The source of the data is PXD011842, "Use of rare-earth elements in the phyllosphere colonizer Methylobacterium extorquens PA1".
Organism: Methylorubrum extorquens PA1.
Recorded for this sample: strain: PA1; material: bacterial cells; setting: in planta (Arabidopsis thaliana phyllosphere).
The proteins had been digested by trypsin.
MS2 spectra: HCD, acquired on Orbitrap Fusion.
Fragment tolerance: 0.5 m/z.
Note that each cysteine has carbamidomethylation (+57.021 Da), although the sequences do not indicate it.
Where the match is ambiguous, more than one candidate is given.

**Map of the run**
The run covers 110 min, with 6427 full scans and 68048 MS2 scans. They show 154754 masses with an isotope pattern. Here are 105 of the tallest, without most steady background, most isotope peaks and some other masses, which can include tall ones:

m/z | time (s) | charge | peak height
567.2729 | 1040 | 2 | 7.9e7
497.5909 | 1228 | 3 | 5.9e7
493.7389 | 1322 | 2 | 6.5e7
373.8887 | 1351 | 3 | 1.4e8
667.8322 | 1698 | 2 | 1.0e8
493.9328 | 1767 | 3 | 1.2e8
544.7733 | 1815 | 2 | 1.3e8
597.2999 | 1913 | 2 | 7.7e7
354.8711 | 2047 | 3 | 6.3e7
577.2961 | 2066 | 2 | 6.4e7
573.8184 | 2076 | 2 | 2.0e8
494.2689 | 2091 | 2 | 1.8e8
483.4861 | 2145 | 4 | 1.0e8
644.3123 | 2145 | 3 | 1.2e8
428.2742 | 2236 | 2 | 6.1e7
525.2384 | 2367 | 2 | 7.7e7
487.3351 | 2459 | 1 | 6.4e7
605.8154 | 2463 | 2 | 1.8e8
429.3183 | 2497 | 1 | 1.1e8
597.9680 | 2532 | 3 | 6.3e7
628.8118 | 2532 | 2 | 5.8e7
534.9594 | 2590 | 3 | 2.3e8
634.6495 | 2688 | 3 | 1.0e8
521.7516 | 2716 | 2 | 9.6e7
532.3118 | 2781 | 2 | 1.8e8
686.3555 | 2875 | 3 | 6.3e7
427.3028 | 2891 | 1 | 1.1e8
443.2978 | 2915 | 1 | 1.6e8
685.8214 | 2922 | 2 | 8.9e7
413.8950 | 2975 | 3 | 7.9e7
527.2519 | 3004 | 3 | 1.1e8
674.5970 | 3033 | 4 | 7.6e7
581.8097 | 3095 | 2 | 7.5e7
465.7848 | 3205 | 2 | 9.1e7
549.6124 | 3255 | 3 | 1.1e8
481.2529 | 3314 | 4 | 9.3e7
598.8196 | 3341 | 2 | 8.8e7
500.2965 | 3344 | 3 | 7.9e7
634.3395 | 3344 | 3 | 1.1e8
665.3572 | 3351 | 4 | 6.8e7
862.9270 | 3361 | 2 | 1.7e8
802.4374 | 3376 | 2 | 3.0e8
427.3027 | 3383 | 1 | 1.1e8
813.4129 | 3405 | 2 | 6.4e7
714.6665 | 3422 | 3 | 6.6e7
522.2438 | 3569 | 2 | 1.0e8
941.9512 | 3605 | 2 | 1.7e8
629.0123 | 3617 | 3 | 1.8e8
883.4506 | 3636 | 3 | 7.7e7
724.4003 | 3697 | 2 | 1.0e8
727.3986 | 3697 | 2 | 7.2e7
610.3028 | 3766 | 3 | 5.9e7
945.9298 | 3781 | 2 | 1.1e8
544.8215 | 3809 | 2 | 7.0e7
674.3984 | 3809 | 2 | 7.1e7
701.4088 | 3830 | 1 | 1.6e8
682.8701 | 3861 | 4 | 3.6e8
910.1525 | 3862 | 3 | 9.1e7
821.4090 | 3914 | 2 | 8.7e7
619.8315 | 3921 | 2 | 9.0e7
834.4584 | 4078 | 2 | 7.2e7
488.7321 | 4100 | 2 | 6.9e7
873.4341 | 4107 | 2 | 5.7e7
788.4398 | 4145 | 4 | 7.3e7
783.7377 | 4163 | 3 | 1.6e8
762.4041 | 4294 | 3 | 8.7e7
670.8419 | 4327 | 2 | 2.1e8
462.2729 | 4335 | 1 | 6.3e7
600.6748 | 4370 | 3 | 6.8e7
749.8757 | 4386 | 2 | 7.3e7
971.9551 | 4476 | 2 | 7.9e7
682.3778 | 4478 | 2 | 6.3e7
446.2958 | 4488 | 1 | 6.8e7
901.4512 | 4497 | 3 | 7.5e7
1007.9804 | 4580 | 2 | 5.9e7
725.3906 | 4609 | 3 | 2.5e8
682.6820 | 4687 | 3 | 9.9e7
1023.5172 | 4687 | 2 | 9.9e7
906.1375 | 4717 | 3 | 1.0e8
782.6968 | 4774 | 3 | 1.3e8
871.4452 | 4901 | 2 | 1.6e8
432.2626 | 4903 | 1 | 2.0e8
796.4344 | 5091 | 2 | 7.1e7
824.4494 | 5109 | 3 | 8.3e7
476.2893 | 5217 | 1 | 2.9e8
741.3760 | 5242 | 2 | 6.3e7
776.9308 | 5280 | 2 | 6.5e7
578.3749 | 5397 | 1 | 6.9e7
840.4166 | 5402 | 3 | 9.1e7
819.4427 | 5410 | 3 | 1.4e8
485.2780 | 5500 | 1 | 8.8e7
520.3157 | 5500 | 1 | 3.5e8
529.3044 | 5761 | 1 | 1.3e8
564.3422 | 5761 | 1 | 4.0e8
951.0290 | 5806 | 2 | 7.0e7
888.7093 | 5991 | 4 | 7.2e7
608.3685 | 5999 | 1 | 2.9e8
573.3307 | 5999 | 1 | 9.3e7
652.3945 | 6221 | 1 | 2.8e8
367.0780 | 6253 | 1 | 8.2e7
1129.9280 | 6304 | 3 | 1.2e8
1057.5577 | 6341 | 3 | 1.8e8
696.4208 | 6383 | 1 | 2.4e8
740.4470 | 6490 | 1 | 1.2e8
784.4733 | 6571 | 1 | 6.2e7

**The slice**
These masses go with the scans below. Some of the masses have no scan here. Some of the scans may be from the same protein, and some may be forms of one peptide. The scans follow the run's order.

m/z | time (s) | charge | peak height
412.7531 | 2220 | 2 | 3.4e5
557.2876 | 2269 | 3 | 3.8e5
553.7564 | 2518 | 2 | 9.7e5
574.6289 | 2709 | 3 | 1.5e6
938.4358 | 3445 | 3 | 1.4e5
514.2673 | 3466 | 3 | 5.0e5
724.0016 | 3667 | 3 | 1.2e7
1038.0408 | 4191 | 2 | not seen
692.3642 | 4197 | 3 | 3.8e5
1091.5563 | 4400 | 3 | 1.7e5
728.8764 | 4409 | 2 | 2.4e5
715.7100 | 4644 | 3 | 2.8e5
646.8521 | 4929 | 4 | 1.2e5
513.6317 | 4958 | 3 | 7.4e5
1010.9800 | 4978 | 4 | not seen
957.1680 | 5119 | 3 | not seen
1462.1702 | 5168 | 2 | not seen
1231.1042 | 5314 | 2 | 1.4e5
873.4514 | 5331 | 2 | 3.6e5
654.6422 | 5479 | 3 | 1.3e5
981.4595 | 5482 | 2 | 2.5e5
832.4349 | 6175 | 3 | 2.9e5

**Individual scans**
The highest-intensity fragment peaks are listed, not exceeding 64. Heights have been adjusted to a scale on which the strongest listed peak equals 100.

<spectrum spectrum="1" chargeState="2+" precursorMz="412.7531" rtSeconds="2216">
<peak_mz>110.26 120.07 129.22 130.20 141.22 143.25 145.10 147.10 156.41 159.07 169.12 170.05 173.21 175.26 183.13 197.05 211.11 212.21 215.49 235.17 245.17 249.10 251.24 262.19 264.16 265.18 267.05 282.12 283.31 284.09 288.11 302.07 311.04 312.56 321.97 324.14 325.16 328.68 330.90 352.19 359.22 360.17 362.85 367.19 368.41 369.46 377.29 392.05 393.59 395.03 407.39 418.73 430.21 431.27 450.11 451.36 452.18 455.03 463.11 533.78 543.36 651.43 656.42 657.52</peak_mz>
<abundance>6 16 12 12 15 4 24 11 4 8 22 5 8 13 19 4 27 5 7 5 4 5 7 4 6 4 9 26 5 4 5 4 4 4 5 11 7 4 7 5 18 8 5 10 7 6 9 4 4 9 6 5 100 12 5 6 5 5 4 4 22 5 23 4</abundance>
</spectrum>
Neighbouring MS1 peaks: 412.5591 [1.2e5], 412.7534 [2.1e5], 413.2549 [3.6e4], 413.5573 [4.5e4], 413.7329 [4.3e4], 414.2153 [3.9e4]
What each peak is:
175.26  y1 +R
430.21  y4 +PGT
543.36  y5 +I
656.42  y6 +L
169.12  b2 +AP
282.12  b3 +L
264.16  b3-H2O
141.22  a2
377.29  b4-H2O or y7++
431.27  y4 isotope
657.52  y6 isotope
Putative peptide: APLIPGTR
Conf.: very strong, 98%

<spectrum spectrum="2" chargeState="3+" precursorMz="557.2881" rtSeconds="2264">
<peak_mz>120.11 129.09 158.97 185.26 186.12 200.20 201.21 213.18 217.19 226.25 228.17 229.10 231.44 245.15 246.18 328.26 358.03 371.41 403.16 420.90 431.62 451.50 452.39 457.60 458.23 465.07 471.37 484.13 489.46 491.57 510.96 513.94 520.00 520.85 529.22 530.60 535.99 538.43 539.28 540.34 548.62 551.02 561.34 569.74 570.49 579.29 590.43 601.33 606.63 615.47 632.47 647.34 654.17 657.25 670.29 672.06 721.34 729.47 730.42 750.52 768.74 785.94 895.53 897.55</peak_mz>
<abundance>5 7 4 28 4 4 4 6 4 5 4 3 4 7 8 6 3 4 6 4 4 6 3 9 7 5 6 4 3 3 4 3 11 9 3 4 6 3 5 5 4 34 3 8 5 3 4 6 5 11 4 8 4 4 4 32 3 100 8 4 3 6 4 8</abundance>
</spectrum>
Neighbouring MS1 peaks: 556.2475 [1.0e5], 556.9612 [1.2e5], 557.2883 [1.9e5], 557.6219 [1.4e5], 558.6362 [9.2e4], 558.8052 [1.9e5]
What each peak is:
601.33  y5
457.60  y8++ +PTD
551.02  y10++ +GE
615.47  y11++ +E
672.06  y12++ +L
729.47  y13++ +D
785.94  y14++ +I
213.18  b2 +VI
328.26  b3 +D
570.49  b5 +LE
185.26  a2
Putative peptide: VIDLEGEPTDAAQRR
Conf.: very strong, 99%

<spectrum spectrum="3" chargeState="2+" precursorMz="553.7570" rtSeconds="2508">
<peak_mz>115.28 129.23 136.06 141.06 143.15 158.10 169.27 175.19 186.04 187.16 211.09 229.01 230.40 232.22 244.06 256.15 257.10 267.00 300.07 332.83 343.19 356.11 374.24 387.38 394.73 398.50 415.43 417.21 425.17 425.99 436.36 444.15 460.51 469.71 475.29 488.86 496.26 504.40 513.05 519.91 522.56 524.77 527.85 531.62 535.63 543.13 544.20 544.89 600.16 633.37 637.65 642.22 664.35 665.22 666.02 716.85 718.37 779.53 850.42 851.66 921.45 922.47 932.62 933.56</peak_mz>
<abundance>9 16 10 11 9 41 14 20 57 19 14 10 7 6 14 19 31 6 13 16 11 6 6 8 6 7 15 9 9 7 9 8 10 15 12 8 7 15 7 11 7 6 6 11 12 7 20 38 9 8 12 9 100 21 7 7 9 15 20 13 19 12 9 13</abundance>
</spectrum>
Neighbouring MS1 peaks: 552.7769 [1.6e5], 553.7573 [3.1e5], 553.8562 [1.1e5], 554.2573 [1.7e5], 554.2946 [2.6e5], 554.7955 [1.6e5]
What each peak is:
175.19  y1 +R
232.22  y2 +G
436.36  y4 +GF
664.35  y6 +PM
332.83  y6++
850.42  y8 +AD
921.45  y9 +A
186.04  b2 +NA
257.10  b3 +A
425.17  b5-H2O
158.10  a2
544.89  parent-H2O++
665.22  y6 isotope
922.47  y9 isotope
Putative peptide: NAAADPMGFGR
Conf.: very strong, 99%

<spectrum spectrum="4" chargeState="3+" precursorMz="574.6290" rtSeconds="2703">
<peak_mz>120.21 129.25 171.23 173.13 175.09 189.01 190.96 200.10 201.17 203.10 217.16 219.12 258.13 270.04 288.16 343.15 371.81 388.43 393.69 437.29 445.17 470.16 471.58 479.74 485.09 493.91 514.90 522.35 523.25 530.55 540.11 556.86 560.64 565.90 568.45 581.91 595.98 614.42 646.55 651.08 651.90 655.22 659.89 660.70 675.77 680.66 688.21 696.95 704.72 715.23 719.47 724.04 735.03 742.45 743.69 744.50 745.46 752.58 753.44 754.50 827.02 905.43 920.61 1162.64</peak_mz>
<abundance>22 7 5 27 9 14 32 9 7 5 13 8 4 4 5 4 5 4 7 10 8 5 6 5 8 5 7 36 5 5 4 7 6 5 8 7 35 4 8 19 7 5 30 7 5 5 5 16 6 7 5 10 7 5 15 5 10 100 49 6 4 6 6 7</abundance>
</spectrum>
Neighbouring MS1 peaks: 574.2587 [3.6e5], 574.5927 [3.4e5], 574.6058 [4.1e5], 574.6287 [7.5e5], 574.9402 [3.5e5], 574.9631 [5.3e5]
What each peak is:
175.09  y1 +R
393.69  y6++
437.29  y7++ +S
493.91  y8++ +L
522.35  y9++ +G
595.98  y10++ +F
659.89  y11++ +Q
724.04  y12++ +Q
752.58  y13++ +G
219.12  b2 +AF
1162.64  b11
581.91  b11++
651.08  y11-H2O++
258.13  b3-H2O
190.96  a2
485.09  y8-H2O++ or y8-NH3++
743.69  y13-H2O++ or y13-NH3++
120.21  imm F
Putative peptide: AFGQQFGLSPEQTRR
Conf.: very strong, 99%

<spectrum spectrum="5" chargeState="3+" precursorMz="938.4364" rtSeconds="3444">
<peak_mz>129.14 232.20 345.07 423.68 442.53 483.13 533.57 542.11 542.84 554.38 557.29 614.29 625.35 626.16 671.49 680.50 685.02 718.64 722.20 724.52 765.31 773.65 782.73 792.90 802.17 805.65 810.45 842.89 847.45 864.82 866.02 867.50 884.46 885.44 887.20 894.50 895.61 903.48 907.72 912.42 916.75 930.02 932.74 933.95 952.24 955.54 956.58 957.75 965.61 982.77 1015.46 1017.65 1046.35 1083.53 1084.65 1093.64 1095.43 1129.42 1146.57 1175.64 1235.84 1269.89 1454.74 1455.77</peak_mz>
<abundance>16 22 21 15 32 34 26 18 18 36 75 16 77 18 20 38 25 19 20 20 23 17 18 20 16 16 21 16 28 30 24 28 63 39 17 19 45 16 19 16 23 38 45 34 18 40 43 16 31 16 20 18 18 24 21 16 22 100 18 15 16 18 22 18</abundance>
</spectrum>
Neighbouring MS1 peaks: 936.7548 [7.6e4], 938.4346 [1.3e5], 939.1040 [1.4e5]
What each peak is:
232.20  y2 +GR
483.13  y4 +NH
554.38  y5 +A
625.35  y6 +A
724.52  y7 +V
884.46  y8 +C
955.54  y9 +A
1083.53  y10 +Q
680.50  y12++ +FE
916.75  y16++
1129.42  y20++
557.29  b5
895.61  b8 +PQI
1454.74  b13
930.02  b16++ +FEQ
965.61  b17++ +A
671.49  y12-H2O++
765.31  b7-NH3
956.58  b17-H2O++
867.50  a8 or y8-NH3
1095.43  b19++ or b10
932.74  parent-H2O+++
626.16  y6 isotope
885.44  y8 isotope
1084.65  y10 isotope
1455.77  b13 isotope
Putative peptide: STRPDPQISLDDEFEQACVAANHGR
Conf.: very strong, 99%

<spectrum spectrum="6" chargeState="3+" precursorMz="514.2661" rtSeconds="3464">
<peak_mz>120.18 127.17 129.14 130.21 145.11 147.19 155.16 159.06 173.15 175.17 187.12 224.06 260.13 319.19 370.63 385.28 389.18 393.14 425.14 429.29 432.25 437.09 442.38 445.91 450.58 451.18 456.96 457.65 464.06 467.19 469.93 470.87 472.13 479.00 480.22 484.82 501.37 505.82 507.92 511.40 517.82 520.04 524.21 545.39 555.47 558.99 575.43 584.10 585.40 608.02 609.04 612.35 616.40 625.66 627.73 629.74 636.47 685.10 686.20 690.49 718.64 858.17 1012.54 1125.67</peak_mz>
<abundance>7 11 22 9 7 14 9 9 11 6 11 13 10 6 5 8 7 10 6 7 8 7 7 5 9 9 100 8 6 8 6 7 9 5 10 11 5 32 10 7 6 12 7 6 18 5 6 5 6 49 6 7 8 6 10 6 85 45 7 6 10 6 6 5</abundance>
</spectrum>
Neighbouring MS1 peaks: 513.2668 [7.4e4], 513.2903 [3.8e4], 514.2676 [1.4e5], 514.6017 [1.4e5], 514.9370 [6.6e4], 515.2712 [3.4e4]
What each peak is:
147.19  y1 +K
260.13  y2 +L
393.14  y7++
450.58  y8++ +D
608.02  y10++ +WQ
636.47  y11++ +G
685.10  y12++ +P
173.15  b2 +DG
456.96  b8++
129.14  y1-H2O
612.35  y6-NH3
505.82  y9-H2O++
155.16  b2-H2O
145.11  a2
159.06  imm W
Putative peptide: DGPGWQDRINAALK
Conf.: very strong, 99%

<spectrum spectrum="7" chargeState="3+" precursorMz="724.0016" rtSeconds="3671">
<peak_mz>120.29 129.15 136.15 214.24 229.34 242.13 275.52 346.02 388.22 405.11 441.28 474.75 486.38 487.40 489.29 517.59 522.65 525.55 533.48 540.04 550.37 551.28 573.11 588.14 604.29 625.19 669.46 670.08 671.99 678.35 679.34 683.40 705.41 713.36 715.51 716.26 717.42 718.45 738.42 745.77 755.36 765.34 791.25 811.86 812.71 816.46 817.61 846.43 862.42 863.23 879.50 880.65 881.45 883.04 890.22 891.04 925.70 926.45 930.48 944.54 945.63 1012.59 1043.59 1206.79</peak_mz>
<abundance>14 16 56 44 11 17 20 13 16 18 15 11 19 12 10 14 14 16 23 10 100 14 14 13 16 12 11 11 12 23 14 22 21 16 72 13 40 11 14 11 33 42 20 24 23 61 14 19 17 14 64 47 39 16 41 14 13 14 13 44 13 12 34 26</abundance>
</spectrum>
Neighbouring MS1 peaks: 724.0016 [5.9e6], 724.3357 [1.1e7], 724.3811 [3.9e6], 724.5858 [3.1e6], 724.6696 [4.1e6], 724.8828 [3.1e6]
What each peak is: -
Putative peptide: unknown

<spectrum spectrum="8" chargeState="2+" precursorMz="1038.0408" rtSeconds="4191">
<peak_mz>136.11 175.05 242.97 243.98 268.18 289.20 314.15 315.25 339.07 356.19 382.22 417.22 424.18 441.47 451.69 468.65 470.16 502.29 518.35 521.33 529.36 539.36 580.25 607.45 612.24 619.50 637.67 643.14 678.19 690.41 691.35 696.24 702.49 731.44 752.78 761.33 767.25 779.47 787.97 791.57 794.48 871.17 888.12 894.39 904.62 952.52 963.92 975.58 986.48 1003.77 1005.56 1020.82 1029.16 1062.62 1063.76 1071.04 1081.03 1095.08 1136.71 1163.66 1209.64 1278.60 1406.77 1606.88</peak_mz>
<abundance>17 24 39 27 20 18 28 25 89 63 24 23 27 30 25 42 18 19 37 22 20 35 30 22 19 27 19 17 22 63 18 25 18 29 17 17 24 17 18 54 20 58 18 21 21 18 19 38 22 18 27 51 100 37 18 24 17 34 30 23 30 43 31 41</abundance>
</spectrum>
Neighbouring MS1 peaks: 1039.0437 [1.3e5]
What each peak is:
175.05  y1 +R
289.20  y2 +N
417.22  y3 +Q
518.35  y4 +T
619.50  y5 +T
690.41  y6 +A
791.57  y7 +T
904.62  y8 +L
975.58  y9 +A
1062.62  y10 +S
1163.66  y11 +T
1278.60  y12 +D
1406.77  y13 +Q
1606.88  y15 +SL
356.19  b3 +QNL
539.36  b5-NH3
779.47  b7-H2O
1029.16  parent-H2O++
691.35  y6 isotope
1063.76  y10 isotope
Putative peptide: QNLLSLQDTSALTATTQNR
Conf.: very strong, 99%

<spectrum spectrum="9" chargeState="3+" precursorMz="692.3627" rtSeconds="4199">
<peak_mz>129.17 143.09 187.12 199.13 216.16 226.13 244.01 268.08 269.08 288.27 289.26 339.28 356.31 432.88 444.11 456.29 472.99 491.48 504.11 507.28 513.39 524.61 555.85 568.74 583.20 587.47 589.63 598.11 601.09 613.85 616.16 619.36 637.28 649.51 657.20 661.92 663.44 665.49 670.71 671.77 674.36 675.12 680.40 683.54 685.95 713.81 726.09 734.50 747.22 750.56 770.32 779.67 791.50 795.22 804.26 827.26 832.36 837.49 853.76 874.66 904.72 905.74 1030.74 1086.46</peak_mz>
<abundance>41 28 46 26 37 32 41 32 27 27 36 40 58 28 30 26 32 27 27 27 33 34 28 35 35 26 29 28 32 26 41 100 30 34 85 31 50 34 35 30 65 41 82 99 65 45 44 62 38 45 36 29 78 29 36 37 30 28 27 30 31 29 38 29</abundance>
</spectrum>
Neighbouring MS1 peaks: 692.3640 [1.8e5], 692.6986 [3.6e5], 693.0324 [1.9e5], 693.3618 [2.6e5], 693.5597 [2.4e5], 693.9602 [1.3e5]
Same neutral mass as scan 8, in a different charge state and at about the same time. Recurring here: that scan's b3, y2, y5, y7 and y8.
What each peak is:
289.26  y2 +NR
619.36  y5 +TTQ
791.50  y7 +TA
904.72  y8 +L
804.26  y15++
356.31  b3 +QNL
507.28  b9++
779.67  b15++
795.22  y15-H2O++
Putative peptide: QNLLSLQDTSALTATTQNR
Conf.: strong, 90%

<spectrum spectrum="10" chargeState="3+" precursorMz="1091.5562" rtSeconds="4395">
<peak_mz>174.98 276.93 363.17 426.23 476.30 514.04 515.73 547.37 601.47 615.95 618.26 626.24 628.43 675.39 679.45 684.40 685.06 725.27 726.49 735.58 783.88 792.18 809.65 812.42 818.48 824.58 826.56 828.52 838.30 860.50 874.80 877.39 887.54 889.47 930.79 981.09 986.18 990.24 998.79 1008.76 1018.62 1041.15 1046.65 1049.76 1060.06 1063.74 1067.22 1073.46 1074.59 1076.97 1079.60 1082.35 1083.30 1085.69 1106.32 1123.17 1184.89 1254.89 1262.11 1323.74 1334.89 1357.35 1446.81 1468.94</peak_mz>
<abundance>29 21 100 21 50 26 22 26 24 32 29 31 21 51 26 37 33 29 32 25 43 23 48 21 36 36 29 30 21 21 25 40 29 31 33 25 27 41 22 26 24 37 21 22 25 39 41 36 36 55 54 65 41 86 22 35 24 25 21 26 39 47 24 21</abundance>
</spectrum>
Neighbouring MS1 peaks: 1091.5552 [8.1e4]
What each peak is:
174.98  y1 +R
363.17  y3 +ST
476.30  y4 +L
547.37  y5 +A
675.39  y6 +Q
1018.62  y10
824.58  b7
1254.89  b12
684.40  b13++ +L
1468.94  b14 +T
792.18  b15++ +N
998.79  b19++
818.48  b16-H2O++
Putative peptide: RLVNILDTGASNLTNADLNEEAANSQALSTR as its M+1 isotope
Conf.: moderate, 80%

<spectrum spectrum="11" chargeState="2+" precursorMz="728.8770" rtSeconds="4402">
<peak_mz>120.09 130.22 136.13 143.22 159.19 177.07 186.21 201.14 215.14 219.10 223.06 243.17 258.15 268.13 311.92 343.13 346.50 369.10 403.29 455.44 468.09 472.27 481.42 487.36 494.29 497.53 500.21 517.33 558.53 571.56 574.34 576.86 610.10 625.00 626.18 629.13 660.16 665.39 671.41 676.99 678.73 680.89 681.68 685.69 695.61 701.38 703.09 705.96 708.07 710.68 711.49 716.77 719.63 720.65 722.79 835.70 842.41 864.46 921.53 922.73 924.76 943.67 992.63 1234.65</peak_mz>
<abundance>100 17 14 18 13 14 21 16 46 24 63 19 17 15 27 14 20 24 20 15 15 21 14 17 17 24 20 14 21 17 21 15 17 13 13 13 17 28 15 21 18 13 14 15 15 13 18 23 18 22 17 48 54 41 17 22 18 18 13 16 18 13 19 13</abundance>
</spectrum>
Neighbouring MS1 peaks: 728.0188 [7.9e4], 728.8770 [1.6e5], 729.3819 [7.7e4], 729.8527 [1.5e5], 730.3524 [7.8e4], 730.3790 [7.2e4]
What each peak is:
223.06  y2 +FG
716.77  y7
243.17  b2 +EI
500.21  b5 +SGI
1234.65  b12
369.10  b4-H2O
215.14  a2
472.27  a5
719.63  parent-H2O++
120.09  imm F
Putative peptide: EISGIIQHEVGAFG
Conf.: strong, 90%

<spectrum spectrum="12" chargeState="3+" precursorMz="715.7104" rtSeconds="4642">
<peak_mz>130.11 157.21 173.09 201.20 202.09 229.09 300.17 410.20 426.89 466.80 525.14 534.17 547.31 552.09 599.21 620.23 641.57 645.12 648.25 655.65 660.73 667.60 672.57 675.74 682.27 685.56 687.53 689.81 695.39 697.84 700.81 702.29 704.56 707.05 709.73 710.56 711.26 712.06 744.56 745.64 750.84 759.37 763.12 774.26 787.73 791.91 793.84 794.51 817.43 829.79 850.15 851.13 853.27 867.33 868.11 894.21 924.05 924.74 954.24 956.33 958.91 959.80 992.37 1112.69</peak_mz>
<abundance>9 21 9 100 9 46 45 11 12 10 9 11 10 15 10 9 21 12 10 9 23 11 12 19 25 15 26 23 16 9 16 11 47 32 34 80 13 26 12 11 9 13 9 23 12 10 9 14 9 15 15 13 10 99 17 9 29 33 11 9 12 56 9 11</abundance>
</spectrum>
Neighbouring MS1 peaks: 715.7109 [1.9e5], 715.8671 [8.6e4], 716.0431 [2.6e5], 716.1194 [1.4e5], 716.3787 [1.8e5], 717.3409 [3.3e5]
What each peak is:
702.29  y6
660.73  y11++
774.26  y14++ +GGL
867.33  y16++ +GE
958.91  y18++ +AI
229.09  b2 +DI
300.17  b3 +A
130.11  y1-NH3
695.39  b8-H2O
201.20  a2
599.21  b6 or b12++
709.73  parent-H2O+++
Putative peptide: DIAIGEGGLHAYFVHSFALK
Conf.: strong, 90%

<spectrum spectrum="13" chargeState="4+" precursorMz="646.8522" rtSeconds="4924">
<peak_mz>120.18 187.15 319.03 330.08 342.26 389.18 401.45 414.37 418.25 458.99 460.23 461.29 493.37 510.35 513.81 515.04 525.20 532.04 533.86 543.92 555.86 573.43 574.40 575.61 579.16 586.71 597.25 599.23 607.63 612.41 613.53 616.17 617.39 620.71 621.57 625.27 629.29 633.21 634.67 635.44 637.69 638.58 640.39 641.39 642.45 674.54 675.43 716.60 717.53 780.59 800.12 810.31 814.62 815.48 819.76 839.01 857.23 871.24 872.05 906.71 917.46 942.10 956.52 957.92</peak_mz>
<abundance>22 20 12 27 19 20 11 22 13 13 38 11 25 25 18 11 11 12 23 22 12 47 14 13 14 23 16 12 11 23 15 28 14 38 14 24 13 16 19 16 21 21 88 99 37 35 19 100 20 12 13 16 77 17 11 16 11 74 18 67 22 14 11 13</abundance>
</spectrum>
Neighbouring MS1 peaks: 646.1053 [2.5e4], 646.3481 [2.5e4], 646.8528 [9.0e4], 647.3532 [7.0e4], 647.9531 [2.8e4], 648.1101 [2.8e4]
What each peak is:
389.18  y3 +ITR
460.23  y4 +A
573.43  y5 +L
674.54  y6 +T
634.67  y12++
917.46  b8
716.60  b12++
814.62  b14++ +PV
871.24  b15++ +L
906.71  b16++ +A
120.18  imm F
461.29  y4 isotope
574.40  y5 isotope
675.43  y6 isotope
Putative peptide: TREQASEDPFRNPVLAVTLAITR
Conf.: very strong, 99%

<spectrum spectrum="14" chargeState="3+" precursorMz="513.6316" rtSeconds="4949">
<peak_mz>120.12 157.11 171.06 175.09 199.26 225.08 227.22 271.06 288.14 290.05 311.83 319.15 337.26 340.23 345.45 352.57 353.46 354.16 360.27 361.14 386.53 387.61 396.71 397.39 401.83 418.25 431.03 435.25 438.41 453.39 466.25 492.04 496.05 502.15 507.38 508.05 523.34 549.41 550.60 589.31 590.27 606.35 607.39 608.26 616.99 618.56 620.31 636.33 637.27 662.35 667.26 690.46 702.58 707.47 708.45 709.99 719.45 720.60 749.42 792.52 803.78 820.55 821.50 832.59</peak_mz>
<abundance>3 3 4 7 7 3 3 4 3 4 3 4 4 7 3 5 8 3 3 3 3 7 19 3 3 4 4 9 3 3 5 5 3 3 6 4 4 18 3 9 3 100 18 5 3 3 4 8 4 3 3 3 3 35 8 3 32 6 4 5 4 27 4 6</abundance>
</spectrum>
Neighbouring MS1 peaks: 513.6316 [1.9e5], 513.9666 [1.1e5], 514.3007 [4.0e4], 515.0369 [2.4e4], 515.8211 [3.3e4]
What each peak is:
175.09  y1 +R
288.14  y2 +L
435.25  y3 +F
549.41  y4 +N
606.35  y5 +G
719.45  y6 +L
832.59  y7 +L
466.25  b4
523.34  b5 +G
636.33  b6 +L
707.47  b7 +A
820.55  b8 +L
589.31  y5-NH3
120.12  imm F
550.60  y4 isotope
590.27  y5-NH3 isotope
607.39  y5 isotope
637.27  b6 isotope
708.45  b7 isotope
720.60  y6 isotope
821.50  b8 isotope
Putative peptide: SQHLGLALLGNFLR
Conf.: very strong, 99%

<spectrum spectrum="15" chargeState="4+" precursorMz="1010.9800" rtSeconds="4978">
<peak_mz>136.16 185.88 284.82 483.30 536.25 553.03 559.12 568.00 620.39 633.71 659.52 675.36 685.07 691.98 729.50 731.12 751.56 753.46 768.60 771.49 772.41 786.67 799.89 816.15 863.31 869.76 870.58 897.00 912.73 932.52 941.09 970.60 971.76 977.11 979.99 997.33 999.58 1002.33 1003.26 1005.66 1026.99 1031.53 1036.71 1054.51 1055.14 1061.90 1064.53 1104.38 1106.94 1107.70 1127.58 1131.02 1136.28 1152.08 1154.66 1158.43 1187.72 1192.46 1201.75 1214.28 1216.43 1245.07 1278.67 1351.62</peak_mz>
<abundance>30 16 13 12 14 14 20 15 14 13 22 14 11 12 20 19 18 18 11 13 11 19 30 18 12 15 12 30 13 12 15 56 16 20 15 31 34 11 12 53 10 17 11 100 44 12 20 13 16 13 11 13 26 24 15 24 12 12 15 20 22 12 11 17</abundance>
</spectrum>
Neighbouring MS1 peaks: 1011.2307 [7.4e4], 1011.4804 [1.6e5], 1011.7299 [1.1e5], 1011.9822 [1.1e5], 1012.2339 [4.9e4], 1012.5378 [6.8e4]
What each peak is: -
Putative peptide: not identified

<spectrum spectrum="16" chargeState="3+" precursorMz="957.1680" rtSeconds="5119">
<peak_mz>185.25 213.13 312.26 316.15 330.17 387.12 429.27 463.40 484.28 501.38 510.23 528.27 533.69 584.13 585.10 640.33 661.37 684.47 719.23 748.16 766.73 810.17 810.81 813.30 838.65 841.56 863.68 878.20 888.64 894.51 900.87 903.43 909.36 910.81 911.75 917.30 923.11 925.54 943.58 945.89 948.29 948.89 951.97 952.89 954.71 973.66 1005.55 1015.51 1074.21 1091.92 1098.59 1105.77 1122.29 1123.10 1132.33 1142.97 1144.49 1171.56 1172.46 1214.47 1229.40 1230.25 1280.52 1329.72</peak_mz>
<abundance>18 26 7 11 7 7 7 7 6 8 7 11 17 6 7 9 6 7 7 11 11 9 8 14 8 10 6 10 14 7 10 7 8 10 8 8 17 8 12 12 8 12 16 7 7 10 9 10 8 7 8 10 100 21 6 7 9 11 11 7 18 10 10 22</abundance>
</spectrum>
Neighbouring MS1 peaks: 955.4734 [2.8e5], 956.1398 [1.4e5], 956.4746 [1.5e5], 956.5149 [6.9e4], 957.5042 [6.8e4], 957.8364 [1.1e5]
What each peak is:
684.47  y5
766.73  y14++
888.64  y17++ +GAD
973.66  y19++ +VA
1122.29  y22++ +PEA
1171.56  y23++ +V
1229.40  y24++ +D
213.13  b2 +IV
312.26  b3 +V
528.27  b5 +TD
951.97  b19++
510.23  b5-H2O
1005.55  b10-H2O
185.25  a2
Putative peptide: IVVTDVPEAVAGADRVVLPGVGAYADCR
Conf.: strong, 90%

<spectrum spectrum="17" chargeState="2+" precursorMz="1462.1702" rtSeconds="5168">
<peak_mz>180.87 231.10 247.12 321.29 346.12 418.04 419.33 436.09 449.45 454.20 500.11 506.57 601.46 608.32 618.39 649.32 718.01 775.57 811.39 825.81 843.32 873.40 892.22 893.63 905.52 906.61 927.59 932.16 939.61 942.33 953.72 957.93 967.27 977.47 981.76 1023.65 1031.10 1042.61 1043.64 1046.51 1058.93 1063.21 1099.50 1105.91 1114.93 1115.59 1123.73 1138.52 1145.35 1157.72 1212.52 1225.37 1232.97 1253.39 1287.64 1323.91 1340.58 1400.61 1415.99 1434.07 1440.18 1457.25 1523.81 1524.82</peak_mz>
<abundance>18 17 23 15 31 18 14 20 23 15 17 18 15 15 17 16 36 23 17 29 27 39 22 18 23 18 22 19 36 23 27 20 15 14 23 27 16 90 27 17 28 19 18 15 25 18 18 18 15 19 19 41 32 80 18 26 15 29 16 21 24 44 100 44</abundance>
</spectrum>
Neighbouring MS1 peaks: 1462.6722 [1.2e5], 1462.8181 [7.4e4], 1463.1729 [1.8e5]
What each peak is:
618.39  y6
1042.61  y11
1523.81  y16
231.10  b2 +TE
346.12  b3 +D
1287.64  b11
1400.61  b12 +I
500.11  b5-H2O
1138.52  b10-H2O
1043.64  y11 isotope
1524.82  y16 isotope
Putative peptide: TEDDGFQYEAMIPIEAAPAQGAEGGEVK
Conf.: weak, 60%

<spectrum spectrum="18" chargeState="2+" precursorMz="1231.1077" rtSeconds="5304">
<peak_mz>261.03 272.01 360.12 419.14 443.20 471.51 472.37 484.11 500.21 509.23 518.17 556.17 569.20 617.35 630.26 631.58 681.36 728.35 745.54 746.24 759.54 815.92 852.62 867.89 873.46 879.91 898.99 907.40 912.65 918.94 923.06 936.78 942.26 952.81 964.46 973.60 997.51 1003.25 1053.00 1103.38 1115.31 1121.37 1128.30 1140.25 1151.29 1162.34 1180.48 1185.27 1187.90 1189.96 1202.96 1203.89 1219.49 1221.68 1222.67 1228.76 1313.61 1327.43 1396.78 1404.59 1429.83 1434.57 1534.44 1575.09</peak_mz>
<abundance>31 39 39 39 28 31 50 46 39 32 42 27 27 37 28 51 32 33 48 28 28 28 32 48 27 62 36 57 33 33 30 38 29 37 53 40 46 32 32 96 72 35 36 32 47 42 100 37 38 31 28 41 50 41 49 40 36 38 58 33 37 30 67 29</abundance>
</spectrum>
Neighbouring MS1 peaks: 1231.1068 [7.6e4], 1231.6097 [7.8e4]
What each peak is:
360.12  y3 +NVK
617.35  y5 +EQ
745.54  y6 +Q
973.60  y8 +EV
1202.96  y11 +TGA
1575.09  y14 +MLQ
419.14  b4
518.17  b5 +V
759.54  b7 +IQ
500.21  b5-H2O
Putative peptide: ASMEVIQQMLQTGAEVQEQNVK
Conf.: strong, 90%

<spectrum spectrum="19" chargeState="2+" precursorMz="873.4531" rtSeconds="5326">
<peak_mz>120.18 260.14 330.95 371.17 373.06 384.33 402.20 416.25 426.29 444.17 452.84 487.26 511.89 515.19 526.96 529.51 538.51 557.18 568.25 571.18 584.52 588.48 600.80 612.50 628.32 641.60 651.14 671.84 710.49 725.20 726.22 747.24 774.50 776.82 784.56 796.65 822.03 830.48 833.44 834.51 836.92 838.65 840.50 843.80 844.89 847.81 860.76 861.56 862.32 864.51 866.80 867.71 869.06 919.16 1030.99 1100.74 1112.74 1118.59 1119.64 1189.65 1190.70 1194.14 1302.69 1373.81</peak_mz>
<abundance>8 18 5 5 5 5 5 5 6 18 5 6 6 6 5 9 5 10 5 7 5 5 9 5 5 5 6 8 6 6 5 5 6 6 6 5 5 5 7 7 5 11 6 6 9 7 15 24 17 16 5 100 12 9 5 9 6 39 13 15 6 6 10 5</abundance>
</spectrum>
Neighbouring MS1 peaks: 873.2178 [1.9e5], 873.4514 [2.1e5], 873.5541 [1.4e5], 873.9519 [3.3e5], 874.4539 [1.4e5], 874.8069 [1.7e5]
What each peak is:
1118.59  y10
1189.65  y11 +A
1302.69  y12 +L
1373.81  y13 +A
260.14  b3 +MGA
444.17  b5 +IA
557.18  b6 +L
628.32  b7 +A
371.17  y3-H2O
487.26  y4-NH3
426.29  b5-H2O
416.25  a5
864.51  parent-H2O++
1119.64  y10 isotope
1190.70  y11 isotope
Putative peptide: MGAIALAPVSMAEDLTR
Conf.: moderate, 75%

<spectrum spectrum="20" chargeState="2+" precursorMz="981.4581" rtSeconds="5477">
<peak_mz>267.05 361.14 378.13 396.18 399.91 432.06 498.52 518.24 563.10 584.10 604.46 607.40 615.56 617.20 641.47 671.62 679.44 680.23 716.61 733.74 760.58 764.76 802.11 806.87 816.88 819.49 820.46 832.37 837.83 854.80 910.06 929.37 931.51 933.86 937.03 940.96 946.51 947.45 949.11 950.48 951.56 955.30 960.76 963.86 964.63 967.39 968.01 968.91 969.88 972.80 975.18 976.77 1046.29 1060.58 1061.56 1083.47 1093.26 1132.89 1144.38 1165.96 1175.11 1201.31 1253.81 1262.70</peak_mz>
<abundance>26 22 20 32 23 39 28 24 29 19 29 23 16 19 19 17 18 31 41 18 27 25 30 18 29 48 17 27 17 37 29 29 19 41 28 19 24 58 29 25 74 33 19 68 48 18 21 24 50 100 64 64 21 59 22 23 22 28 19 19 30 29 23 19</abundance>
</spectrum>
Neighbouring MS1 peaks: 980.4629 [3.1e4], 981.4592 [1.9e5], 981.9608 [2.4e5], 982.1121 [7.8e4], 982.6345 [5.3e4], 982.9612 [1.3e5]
What each peak is:
361.14  y3 +SVR
604.46  y6 +GDA
819.49  y8 +SQ
947.45  y9 +Q
1060.58  y10 +L
396.18  b3 +MYT
378.13  b3-H2O
267.05  a2
972.80  parent-H2O++
820.46  y8 isotope
1061.56  y10 isotope
Putative peptide: MYTMFDILQSQGDASVR
Conf.: strong, 90%

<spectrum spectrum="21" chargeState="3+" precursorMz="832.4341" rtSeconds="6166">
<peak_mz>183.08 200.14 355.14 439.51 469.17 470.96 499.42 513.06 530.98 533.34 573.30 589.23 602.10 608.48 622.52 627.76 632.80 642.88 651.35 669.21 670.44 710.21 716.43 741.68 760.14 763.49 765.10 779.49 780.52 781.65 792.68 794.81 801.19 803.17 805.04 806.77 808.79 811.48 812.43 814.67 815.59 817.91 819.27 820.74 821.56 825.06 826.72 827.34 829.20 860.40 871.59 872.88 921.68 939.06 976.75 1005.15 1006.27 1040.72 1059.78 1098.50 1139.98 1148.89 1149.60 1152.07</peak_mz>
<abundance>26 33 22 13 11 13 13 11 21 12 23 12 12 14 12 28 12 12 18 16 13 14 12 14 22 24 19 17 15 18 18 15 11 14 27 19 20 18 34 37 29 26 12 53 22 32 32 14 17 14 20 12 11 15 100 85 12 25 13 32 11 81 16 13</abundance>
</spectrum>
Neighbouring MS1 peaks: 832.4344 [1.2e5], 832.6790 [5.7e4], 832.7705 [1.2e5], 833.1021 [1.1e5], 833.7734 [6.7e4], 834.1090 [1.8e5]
What each peak is:
779.49  y16++
814.67  y17++ +A
871.59  y18++ +L
976.75  y20++ +PI
1005.15  y21++ +G
1040.72  y22++ +A
1098.50  y23++ +D
1148.89  y24++ +T
200.14  b2 +AQ
183.08  b2-NH3
469.17  b5-H2O
826.72  parent-H2O+++
Putative peptide: AQTDAGPILAGLAAAIGAAETDADRR
Conf.: strong, 90%

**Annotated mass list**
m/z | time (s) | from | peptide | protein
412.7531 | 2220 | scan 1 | APLIPGTR | BrnA antitoxin of type II toxin-antitoxin system (A0A2N9AML8)
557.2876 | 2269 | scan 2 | VIDLEGEPTDAAQRR | Phosphoenolpyruvate carboxylase (A0A2N9AJ52)
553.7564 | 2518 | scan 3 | NAAADPMGFGR | DUF937 domain-containing protein (A0AAX3W9V4)
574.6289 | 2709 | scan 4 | AFGQQFGLSPEQTRR | DUF937 domain-containing protein (A0AAX3W9V4)
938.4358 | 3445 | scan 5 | STRPDPQISLDDEFEQACVAANHGR | Phosphoenolpyruvate carboxylase (A0A2N9AJ52)
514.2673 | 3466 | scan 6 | DGPGWQDRINAALK | BrnA antitoxin of type II toxin-antitoxin system (A0A2N9AML8)
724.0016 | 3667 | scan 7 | unlabelled | -
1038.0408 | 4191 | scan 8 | QNLLSLQDTSALTATTQNR | Flagellin (A0A1S1P4T3)
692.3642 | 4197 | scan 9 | QNLLSLQDTSALTATTQNR | Flagellin (A0A1S1P4T3)
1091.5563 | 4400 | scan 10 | RLVNILDTGASNLTNADLNEEAANSQALSTR as its M+1 isotope (uncertain) | Flagellin (A0A1S1P4T3), if the peptide is right
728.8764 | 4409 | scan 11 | EISGIIQHEVGAFG | Phosphoenolpyruvate carboxylase (A0A2N9AJ52)
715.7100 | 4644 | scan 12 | DIAIGEGGLHAYFVHSFALK | hisH
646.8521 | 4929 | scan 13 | TREQASEDPFRNPVLAVTLAITR | Phosphoenolpyruvate carboxylase (A0A2N9AJ52)
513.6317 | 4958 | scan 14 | SQHLGLALLGNFLR | hisH
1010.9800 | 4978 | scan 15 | unlabelled | -
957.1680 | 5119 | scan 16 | IVVTDVPEAVAGADRVVLPGVGAYADCR | hisH
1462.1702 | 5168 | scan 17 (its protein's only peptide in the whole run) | TEDDGFQYEAMIPIEAAPAQGAEGGEVK (uncertain) | Transcription activator effector binding (B7KQM1), if the peptide is right (rests on one peptide)
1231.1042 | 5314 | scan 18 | ASMEVIQQMLQTGAEVQEQNVK | DUF937 domain-containing protein (A0AAX3W9V4)
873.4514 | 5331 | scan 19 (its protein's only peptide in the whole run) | MGAIALAPVSMAEDLTR (uncertain) | Uncharacterized protein (A0AAX3WD17), if the peptide is right (rests on one peptide)
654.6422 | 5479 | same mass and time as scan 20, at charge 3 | MYTMFDILQSQGDASVR | DUF937 domain-containing protein (A0AAX3W9V4)
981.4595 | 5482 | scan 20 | MYTMFDILQSQGDASVR | DUF937 domain-containing protein (A0AAX3W9V4)
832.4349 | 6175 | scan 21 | AQTDAGPILAGLAAAIGAAETDADRR | Phosphoenolpyruvate carboxylase (A0A2N9AJ52)

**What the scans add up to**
- Scans 1 and 6: 2 peptides of BrnA antitoxin of type II toxin-antitoxin system (TK0001_1921, A0A2N9AML8, Methylorubrum extorquens). These scans cover residues 39-46 and 64-77 of its 82 residues.
- Scans 2, 5, 11, 13 and 21: 5 peptides of Phosphoenolpyruvate carboxylase (TK0001_0777, A0A2N9AJ52, Methylorubrum extorquens). These scans cover residues 45-67, 189-213, 336-361, 396-410 and 970-983 of its 983 residues.
- Scans 3, 4, 18 and 20: 4 peptides of DUF937 domain-containing protein (KEC54_14620, A0AAX3W9V4, Methylorubrum extorquens). These scans cover residues 1-32, 48-58 and 192-213 of its 256 residues.
- Scans 12, 14 and 16: 3 peptides of Imidazole glycerol phosphate synthase subunit HisH (hisH, A0A2N9ARJ9, Methylorubrum extorquens). These scans cover residues 204-231, 316-335 and 371-384 of its 387 residues.